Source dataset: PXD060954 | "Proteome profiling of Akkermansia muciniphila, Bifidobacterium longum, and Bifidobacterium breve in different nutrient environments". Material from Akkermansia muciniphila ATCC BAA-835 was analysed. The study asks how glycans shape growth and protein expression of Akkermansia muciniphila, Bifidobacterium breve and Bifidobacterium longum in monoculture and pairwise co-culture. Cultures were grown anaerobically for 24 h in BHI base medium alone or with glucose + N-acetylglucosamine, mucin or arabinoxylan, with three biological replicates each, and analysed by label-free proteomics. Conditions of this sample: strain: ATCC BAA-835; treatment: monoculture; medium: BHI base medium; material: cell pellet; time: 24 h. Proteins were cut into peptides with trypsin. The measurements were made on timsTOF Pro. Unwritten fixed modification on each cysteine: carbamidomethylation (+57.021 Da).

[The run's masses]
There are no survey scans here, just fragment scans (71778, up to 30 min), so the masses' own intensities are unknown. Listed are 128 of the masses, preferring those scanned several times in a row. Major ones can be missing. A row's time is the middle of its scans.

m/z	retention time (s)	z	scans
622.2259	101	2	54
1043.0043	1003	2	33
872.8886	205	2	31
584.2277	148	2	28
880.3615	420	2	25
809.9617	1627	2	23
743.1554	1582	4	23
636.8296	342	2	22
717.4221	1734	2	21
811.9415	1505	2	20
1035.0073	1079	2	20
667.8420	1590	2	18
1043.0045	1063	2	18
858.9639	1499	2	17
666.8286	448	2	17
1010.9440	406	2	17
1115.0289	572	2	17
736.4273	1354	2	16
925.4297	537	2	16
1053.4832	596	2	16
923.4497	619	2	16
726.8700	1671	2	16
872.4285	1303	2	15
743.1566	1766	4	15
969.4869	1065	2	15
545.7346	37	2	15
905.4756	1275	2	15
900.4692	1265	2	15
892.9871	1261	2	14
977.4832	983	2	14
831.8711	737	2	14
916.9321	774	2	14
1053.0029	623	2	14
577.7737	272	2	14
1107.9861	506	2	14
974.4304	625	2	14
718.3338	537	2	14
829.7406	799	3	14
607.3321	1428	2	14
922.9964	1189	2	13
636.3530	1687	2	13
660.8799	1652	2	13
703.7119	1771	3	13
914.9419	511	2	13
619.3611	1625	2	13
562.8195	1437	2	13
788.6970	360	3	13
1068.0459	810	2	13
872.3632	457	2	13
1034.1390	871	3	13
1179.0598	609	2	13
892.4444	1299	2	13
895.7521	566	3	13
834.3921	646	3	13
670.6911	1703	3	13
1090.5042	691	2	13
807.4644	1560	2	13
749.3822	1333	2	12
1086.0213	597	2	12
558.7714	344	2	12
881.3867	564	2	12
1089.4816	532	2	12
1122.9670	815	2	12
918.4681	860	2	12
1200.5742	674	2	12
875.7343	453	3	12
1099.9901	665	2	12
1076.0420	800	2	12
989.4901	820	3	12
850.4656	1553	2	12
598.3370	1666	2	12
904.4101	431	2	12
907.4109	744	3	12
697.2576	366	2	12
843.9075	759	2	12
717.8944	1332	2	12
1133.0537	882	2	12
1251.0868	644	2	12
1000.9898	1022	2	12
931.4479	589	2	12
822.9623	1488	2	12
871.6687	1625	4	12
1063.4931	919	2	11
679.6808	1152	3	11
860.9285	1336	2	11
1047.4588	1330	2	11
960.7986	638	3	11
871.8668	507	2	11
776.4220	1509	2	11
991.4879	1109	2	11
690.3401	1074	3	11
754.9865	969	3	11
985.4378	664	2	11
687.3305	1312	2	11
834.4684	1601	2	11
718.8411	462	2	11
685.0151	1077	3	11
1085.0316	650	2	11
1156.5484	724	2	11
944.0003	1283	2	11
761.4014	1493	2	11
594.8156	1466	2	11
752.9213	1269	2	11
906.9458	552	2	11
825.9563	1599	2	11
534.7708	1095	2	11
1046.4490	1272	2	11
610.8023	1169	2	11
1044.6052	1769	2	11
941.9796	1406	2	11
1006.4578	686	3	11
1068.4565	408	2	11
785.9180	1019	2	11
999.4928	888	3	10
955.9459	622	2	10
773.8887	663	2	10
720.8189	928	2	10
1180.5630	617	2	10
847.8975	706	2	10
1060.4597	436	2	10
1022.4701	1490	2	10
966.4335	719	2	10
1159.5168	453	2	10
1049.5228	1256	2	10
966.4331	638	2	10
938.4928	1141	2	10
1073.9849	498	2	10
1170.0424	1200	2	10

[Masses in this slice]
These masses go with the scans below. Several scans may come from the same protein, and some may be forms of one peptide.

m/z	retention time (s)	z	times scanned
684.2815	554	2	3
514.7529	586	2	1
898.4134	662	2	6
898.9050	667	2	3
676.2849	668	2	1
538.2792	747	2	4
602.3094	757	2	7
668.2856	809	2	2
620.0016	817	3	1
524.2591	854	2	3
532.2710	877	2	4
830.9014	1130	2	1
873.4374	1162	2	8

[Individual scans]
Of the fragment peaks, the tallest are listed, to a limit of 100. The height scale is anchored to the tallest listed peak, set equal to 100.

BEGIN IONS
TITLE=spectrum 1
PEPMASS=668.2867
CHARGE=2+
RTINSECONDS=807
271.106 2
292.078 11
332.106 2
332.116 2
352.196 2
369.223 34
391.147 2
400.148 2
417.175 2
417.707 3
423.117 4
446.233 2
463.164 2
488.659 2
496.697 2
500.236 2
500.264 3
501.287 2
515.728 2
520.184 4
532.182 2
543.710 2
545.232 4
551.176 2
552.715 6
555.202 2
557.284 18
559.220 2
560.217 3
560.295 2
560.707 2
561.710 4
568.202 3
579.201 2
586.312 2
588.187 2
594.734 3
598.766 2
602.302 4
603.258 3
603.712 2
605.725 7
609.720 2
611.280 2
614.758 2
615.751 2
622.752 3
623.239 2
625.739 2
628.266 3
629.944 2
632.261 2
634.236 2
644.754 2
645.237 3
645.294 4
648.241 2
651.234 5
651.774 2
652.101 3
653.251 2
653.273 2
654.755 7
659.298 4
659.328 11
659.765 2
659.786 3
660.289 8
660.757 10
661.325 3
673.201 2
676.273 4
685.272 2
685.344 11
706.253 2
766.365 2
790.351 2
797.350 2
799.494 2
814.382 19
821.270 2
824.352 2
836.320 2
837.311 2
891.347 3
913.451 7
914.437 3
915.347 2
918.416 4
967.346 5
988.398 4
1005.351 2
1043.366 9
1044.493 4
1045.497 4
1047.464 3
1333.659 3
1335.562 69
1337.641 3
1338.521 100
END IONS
Likeliest peptide: MCMVEQGMPPR, 0.99
Explained peaks: 292.078 b2 | 352.196 y3-NH3 | 369.223 y3 | 391.147 internal-CMV | 423.117 b3 | 500.264 y4 | 520.184 internal-CMVE | 557.284 y5 | 651.234 b5 | 685.344 y6 | 797.350 y7-NH3 | 814.382 y7 | 913.451 y8 | 967.346 b8 | 1044.493 y9 | 1045.497 y9 iso1 | 1335.562 prec

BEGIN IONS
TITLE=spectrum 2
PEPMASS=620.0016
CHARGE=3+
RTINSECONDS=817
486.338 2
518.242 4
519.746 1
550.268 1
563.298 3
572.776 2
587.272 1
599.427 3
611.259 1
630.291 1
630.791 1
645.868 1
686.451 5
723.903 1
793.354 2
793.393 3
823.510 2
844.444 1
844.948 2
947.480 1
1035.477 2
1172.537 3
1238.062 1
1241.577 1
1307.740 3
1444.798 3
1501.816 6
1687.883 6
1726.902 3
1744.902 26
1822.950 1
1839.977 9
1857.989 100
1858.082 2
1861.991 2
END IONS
Likeliest peptide: IGGEGHNLQEHSIVLVR, 0.99
Explained peaks: 486.338 y4 | 518.242 b10++ | 563.298 y15+++ | 599.427 y5 | 630.291 b12++ | 630.791 b12++ iso1 | 645.868 y11-NH3++ | 686.451 y6 | 823.510 y7 | 844.444 y15++ | 844.948 y15++ iso1 | 1035.477 b10 | 1172.537 b11 | 1307.740 y11 | 1444.798 y12 | 1501.816 y13 | 1687.883 y15 | 1726.902 y16-H2O | 1744.902 y16 | 1857.989 prec

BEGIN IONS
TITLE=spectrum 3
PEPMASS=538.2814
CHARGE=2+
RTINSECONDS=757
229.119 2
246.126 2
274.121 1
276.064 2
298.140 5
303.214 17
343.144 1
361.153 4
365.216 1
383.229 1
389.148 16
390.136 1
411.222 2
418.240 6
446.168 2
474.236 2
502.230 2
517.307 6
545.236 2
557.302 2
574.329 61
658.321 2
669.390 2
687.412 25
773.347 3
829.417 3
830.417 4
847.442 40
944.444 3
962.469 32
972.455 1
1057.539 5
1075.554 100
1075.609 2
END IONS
Likeliest peptide: LDCLGVDKR, 0.99
Explained peaks: 229.119 b2 | 246.126 internal-CL-CO | 274.121 internal-CL | 276.064 internal-DC | 303.214 y2 | 361.153 a3 | 389.148 b3 | 418.240 y3 | 446.168 internal-DCLG | 474.236 a4 | 502.230 b4 | 517.307 y4 | 557.302 y5-NH3 | 574.329 y5 | 658.321 b6 | 687.412 y6 | 773.347 b7 | 830.417 y7-NH3 | 847.442 y7 | 962.469 y8 | 1075.554 prec

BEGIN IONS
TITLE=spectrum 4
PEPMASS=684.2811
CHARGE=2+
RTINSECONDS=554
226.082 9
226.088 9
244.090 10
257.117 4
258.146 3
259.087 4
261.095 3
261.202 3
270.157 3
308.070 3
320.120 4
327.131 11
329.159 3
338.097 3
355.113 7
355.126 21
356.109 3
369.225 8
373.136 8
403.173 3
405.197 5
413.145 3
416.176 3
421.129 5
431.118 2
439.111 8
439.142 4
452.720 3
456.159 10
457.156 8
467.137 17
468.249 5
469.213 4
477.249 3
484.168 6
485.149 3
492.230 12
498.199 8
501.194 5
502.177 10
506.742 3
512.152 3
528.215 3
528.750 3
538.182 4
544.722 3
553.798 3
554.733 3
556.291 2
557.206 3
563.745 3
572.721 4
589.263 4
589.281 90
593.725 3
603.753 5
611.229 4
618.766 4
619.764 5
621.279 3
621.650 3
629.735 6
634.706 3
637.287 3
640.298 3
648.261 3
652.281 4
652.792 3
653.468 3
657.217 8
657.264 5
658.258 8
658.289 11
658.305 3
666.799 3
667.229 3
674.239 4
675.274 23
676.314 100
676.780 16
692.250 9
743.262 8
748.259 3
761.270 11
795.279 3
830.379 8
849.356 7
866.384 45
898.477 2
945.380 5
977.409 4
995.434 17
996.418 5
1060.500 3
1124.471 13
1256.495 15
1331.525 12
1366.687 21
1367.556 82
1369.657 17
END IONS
Likeliest peptide: M[+15.9949]CMVEQGM[+15.9949]PPR, 0.65; else MCM[+15.9949]VEQGM[+15.9949]PPR, 0.20
Localization is not certain.
Explained peaks for the first candidate: 308.070 b2 | 369.225 y3 | 439.111 b3 | 538.182 b4 | 652.281 prec-CH4SO++ | 667.229 b5 | 675.274 prec-H2O++ | 795.279 b6 | 830.379 y7 | 1060.500 y9 | 1367.556 prec

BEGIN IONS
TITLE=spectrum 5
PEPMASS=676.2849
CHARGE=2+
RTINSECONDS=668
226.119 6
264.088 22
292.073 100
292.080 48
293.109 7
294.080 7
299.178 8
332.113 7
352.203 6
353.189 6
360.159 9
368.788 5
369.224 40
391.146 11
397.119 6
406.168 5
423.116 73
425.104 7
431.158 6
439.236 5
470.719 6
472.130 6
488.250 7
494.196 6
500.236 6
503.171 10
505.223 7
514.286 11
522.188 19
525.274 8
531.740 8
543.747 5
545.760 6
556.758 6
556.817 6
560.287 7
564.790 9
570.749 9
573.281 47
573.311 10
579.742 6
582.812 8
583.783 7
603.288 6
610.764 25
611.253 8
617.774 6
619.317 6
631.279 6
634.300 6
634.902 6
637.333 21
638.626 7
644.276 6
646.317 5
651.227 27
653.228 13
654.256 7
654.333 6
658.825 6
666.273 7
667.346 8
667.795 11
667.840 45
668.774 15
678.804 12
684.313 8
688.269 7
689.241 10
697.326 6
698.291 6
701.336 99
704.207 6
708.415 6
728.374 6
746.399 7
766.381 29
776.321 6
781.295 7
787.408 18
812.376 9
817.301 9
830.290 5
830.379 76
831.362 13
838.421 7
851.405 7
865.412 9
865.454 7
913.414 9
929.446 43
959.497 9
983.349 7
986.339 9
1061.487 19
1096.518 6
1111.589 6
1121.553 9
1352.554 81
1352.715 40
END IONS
Relative to scan 1, the neutral mass is about 16.00 Da heavier. Shared peaks include that scan's b2, b3, b5 and y3. Shifted by that mass: scan 1's b8 to 983.349, y5 to 573.281, y6 to 701.336, y7 to 830.379, y8 to 929.446.
Likeliest peptide: MCMVEQGM[+15.9949]PPR, 0.99
Explained peaks: 264.088 a2 | 292.080 b2 | 352.203 y3-NH3 | 360.159 internal-MVE | 369.224 y3 | 391.146 internal-CMV | 423.116 b3 | 522.188 b4 | 573.281 y5 | 610.764 y10++ | 651.227 b5 | 684.313 y6-NH3 | 701.336 y6 | 766.381 y7-CH4SO | 812.376 y7-H2O | 830.379 y7 | 865.454 y8-CH4SO | 929.446 y8 | 983.349 b8

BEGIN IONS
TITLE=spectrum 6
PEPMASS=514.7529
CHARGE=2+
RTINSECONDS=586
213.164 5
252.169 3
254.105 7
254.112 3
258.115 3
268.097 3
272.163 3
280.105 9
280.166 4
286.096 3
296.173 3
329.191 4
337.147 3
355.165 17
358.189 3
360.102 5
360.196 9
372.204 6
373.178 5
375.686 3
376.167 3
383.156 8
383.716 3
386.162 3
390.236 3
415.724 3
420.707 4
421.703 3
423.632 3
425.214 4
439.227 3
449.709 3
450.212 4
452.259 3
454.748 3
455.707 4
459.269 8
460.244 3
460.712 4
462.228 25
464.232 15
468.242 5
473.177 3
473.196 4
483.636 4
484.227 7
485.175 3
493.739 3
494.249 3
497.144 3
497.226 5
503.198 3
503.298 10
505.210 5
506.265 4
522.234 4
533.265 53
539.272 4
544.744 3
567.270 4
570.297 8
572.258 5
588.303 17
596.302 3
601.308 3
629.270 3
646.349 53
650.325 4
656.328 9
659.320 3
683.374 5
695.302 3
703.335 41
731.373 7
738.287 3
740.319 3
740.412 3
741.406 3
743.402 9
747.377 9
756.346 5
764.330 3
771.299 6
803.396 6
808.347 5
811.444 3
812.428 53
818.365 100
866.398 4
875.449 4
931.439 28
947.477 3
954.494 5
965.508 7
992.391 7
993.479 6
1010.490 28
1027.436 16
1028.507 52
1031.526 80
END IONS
Likeliest peptide: TDS[-18.0106]PLASEAR, 0.80; else another sequence or form, 0.20
Explained peaks: 268.097 b3-H2O | 280.166 internal-S[-18.0106]PL | 372.204 y7++ | 383.156 b4 | 462.228 y4 | 464.232 y9++ | 533.265 y5 | 567.270 b6 | 646.349 y6 | 743.402 y7 | 812.428 y8

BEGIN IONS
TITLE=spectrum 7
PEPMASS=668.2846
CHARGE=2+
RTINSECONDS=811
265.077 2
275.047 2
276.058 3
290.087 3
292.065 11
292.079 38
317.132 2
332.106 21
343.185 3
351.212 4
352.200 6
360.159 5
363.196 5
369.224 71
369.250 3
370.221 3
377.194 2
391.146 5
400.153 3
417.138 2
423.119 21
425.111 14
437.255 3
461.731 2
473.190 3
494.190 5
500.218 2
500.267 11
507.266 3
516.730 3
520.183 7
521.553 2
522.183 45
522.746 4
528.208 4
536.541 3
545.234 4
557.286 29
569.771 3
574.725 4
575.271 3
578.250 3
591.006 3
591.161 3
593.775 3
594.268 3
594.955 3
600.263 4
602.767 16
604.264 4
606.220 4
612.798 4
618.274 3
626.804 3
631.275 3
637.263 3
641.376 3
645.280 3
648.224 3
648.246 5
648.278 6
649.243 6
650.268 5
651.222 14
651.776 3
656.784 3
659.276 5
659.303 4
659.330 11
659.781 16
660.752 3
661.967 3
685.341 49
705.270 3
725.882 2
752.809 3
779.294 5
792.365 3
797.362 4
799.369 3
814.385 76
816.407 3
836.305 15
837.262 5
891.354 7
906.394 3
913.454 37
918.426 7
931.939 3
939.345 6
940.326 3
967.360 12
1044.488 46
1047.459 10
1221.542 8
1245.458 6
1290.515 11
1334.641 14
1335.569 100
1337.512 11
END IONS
The same precursor as scan 1 and at about the same time. The peaks in common include scan 1's b8, y3, y4, y5, y6, y7, y8 and y9.
Likeliest peptide: MCMVEQGMPPR, 0.99
Explained peaks: 292.079 b2 | 351.212 y3-H2O | 352.200 y3-NH3 | 360.159 internal-MVE | 369.224 y3 | 391.146 internal-CMV | 423.119 b3 | 494.190 a4 | 500.267 y4 | 522.183 b4 | 522.746 y9++ | 557.286 y5 | 602.767 y10++ | 651.222 b5 | 659.276 prec-H2O++ | 659.781 prec-NH3++ | 685.341 y6 | 779.294 b6 | 797.362 y7-NH3 | 814.385 y7 | 836.305 b7 | 913.454 y8 | 967.360 b8 | 1044.488 y9 | 1335.569 prec

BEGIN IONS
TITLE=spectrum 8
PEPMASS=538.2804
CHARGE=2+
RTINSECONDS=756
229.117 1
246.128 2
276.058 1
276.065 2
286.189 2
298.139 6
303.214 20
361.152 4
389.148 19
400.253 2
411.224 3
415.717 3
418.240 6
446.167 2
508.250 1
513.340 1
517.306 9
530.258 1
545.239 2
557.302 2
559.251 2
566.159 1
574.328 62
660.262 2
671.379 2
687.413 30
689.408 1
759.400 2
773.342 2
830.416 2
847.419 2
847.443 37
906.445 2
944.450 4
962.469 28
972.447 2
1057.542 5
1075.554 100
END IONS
The same precursor as scan 3 and at about the same time. Recurring here: that scan's b7, y2, y3, y4, y5, y6, y7 and y8.
Likeliest peptide: LDCLGVDKR, 0.99
Explained peaks: 229.117 b2 | 276.065 internal-DC | 286.189 y2-NH3 | 303.214 y2 | 361.152 a3 | 389.148 b3 | 415.717 y7-NH3++ | 418.240 y3 | 446.167 internal-DCLG | 517.306 y4 | 557.302 y5-NH3 | 559.251 b5 | 574.328 y5 | 687.413 y6 | 773.342 b7 | 830.416 y7-NH3 | 847.443 y7 | 944.450 y8-H2O | 962.469 y8 | 1075.554 prec

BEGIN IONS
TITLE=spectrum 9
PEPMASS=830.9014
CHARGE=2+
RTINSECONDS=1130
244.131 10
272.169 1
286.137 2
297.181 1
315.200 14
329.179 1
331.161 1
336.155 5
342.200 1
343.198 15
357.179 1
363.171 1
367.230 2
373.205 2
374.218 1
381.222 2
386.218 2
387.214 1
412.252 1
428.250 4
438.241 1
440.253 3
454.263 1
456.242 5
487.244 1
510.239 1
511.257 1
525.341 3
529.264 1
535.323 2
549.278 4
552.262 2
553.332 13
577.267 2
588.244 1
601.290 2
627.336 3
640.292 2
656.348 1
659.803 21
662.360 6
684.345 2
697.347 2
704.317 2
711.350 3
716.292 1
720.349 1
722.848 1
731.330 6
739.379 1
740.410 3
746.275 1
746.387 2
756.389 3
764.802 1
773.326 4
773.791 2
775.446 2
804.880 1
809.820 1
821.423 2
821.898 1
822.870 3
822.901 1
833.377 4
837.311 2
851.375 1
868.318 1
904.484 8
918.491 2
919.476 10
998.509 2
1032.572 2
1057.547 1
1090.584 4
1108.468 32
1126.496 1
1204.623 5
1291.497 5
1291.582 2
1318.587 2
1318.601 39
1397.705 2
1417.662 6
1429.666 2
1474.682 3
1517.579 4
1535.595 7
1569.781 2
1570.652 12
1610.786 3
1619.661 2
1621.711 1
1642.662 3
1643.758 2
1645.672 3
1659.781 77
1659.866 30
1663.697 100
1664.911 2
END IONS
Likeliest peptide: SVGVPIPCFCYHPK, 0.99
Explained peaks: 244.131 b3 | 315.200 a4 | 343.198 b4 | 367.230 internal-GVPI | 381.222 y3 | 412.252 a5 | 440.253 b5 | 525.341 a6 | 535.323 b6-H2O | 553.332 b6 | 659.803 y10++ | 704.317 y5 | 821.898 prec-H2O++ | 851.375 y6 | 1108.468 y8 | 1318.601 y10 | 1417.662 b12 | 1474.682 y12
Looks chimeric with: GIGEVNSVEIIYNPR (2+), giving 272.169 y2 | 456.242 b5 | 549.278 y4 | 662.360 y5 | 756.389 b8 | 775.446 y6 | 904.484 y7 | 998.509 b10 | 1090.584 y9 | 1204.623 y10

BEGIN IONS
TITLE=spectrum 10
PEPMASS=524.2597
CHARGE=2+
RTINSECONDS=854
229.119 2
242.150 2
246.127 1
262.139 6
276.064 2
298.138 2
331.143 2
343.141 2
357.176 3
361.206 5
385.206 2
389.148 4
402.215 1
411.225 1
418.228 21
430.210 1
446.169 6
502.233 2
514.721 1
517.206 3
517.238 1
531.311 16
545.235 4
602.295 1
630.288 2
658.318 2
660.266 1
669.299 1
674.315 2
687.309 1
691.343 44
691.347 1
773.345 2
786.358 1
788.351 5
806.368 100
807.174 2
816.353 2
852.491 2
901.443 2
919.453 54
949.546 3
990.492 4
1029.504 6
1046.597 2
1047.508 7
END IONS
Likeliest peptide: GALDCLGVDK, 0.99
Explained peaks: 229.119 internal-LD | 242.150 b3 | 262.139 y2 | 276.064 internal-DC | 331.143 internal-CLG | 357.176 b4 | 361.206 y3 | 385.206 internal-LGVD | 389.148 internal-LDC | 418.228 y4 | 430.210 internal-CLGV | 446.169 internal-DCLG | 502.233 internal-LDCL | 517.206 b5 | 531.311 y5 | 602.295 a6 | 630.288 b6 | 669.299 b7-H2O | 674.315 y6-NH3 | 687.309 b7 | 691.343 y6 | 788.351 y7-H2O | 806.368 y7 | 901.443 y8-H2O | 919.453 y8 | 990.492 y9 | 1047.508 prec

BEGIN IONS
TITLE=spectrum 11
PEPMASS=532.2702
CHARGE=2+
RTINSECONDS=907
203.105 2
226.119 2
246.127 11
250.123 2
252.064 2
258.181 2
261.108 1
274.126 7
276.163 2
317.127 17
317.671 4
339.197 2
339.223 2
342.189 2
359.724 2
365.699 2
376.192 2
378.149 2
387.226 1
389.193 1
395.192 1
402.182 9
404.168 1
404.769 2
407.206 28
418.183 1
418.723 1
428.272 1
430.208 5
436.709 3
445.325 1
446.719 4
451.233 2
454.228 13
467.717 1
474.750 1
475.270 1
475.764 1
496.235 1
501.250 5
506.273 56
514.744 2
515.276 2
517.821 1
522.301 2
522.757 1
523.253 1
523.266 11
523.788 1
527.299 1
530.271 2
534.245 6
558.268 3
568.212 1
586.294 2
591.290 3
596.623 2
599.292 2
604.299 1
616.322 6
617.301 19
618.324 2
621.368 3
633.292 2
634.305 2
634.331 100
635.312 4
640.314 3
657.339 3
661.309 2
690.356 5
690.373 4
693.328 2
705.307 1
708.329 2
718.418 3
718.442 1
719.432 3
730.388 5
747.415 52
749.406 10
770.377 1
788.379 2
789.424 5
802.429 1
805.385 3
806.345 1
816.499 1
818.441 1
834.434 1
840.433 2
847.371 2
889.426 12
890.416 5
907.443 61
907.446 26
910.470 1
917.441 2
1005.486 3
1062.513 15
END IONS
Likeliest peptide: GVCLQVMTR, 0.99
Explained peaks: 276.163 y2 | 317.127 b3 | 317.671 y5++ | 365.699 y6-NH3++ | 389.193 y3-H2O | 402.182 internal-CLQ | 407.206 y3 | 430.208 b4 | 454.228 y7++ | 501.250 internal-VCLQ | 506.273 y4 | 523.266 prec-H2O++ | 530.271 a5 | 558.268 b5 | 616.322 y5-H2O | 617.301 y5-NH3 | 634.331 y5 | 640.314 b6-NH3 | 657.339 b6 | 730.388 y6-NH3 | 747.415 y6 | 788.379 b7 | 889.426 b8 | 890.416 y7-NH3 | 907.446 y7

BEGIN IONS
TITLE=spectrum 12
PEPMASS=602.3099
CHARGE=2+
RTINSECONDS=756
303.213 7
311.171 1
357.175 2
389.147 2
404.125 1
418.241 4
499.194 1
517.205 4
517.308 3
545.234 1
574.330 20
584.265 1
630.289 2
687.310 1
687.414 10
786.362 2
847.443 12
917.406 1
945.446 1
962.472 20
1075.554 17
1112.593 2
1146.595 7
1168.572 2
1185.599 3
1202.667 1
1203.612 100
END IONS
Relative to scan 3, the neutral mass is about 128.06 Da heavier. Shared peaks include that scan's y2, y3, y4, y5, y6, y7 and y8. Shifted by that mass: scan 3's b2 to 357.175 (b4 here), b3 to 517.205 (b5 here), b4 to 630.289 (b6 here).
Likeliest peptide: GALDCLGVDKR, 0.99
Explained peaks: 303.213 y2 | 357.175 b4 | 389.147 internal-LDC | 418.241 y3 | 499.194 b5-H2O | 517.205 b5 | 517.308 y4 | 574.330 y5 | 630.289 b6 | 687.310 b7 | 687.414 y6 | 847.443 y7 | 945.446 y8-NH3 | 962.472 y8 | 1075.554 y9 | 1146.595 y10 | 1203.612 prec

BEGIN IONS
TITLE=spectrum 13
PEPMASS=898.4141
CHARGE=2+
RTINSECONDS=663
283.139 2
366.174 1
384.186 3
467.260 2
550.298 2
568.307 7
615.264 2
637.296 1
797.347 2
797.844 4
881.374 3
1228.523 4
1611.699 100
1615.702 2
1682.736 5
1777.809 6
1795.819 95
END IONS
Likeliest peptide: LAPGQTPSYDENGYQR, 0.90
Explained peaks: 283.139 internal-PGQ | 384.186 internal-PGQT | 467.260 b5 | 550.298 b6-H2O | 568.307 b6 | 797.347 y14-H2O++ | 797.844 y14-NH3++ | 881.374 y7 | 1228.523 y10 | 1611.699 y14 | 1682.736 y15 | 1795.819 prec

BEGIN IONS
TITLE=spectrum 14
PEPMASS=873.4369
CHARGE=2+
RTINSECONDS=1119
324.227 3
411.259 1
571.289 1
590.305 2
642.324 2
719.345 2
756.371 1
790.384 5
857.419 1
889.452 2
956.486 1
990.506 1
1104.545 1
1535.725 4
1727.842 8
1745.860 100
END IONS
Likeliest peptide: PIISCANTVAENMGIR, 0.99
Explained peaks: 324.227 b3 | 411.259 b4 | 571.289 b5 | 590.305 y5 | 642.324 b6 | 719.345 y6 | 756.371 b7 | 790.384 y7 | 857.419 b8 | 889.452 y8 | 956.486 b9 | 990.506 y9 | 1104.545 y10 | 1535.725 y14 | 1745.860 prec

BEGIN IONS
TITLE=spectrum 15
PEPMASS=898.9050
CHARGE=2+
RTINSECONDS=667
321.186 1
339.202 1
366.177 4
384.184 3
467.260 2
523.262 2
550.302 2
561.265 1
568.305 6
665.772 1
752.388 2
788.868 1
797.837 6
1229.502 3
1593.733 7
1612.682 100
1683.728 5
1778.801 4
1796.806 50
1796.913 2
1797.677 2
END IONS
Against scan 13, the neutral mass is about 0.98 Da heavier. The peaks in common include that scan's b5 and b6. Shifted by that mass: that scan's y10 to 1229.502, y14 to 1612.682, y15 to 1683.728.
Likeliest peptide: LAPGQTPSYDEN[+0.9840]GYQR, 0.85; else another sequence or form, 0.15
Explained peaks: 321.186 b4-H2O | 339.202 b4 | 384.184 internal-PGQT | 467.260 b5 | 523.262 y4 | 550.302 b6-H2O | 568.305 b6 | 665.772 y11++ | 752.388 b8 | 797.837 y14-H2O++ | 1229.502 y10 | 1612.682 y14 | 1683.728 y15 | 1796.806 prec

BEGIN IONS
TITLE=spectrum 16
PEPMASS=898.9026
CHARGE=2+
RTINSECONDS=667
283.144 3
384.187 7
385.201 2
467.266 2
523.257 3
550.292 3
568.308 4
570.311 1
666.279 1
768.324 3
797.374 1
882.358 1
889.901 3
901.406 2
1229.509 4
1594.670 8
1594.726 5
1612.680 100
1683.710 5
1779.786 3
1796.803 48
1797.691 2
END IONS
Same precursor as scan 15 and at about the same time. Shared peaks include scan 15's b5, b6, y4, y10, y14 and y15.
Likeliest peptide: LAPGQTPSYDEN[+0.9840]GYQR, 0.85; else another sequence or form, 0.15
Explained peaks: 384.187 internal-PGQT | 467.266 b5 | 523.257 y4 | 550.292 b6-H2O | 568.308 b6 | 882.358 y7 | 889.901 prec-H2O++ | 1229.509 y10 | 1594.670 y14-H2O | 1612.680 y14 | 1683.710 y15 | 1796.803 prec

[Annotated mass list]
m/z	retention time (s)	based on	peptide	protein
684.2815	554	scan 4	M[+15.9949]CMVEQGM[+15.9949]PPR (site uncertain)	Ferredoxin (B2ULY7)
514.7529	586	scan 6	TDS[-18.0106]PLASEAR (uncertain)	Ferredoxin (B2ULY7), if the peptide is right
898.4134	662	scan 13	LAPGQTPSYDENGYQR	Ferredoxin (B2ULY7)
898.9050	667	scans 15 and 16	LAPGQTPSYDEN[+0.9840]GYQR	Ferredoxin (B2ULY7)
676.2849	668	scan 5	MCMVEQGM[+15.9949]PPR	Ferredoxin (B2ULY7)
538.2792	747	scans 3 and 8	LDCLGVDKR	rpsL
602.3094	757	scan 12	GALDCLGVDKR	rpsL
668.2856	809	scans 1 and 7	MCMVEQGMPPR	Ferredoxin (B2ULY7)
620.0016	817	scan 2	IGGEGHNLQEHSIVLVR	rpsL
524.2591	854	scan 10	GALDCLGVDK	rpsL
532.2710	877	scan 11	GVCLQVMTR	rpsL
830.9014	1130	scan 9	SVGVPIPCFCYHPK	Ferredoxin (B2ULY7)
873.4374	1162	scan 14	PIISCANTVAENMGIR	Ferredoxin (B2ULY7)

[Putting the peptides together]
- Scans 1, 4, 5, 7, 9, 13, 14, 15 and 16: 4 peptides of Ferredoxin (Amuc_1611, B2ULY7). These scans cover residues 24-37, 46-72 and 79-94 of its 560 residues. Scan 6 may belong here too.
- Scans 2, 3, 8, 10, 11 and 12: 5 peptides of Small ribosomal subunit protein uS12 (rpsL, B2UMU4). These scans cover residues 32-40, 67-83 and 100-110 of its 127 residues.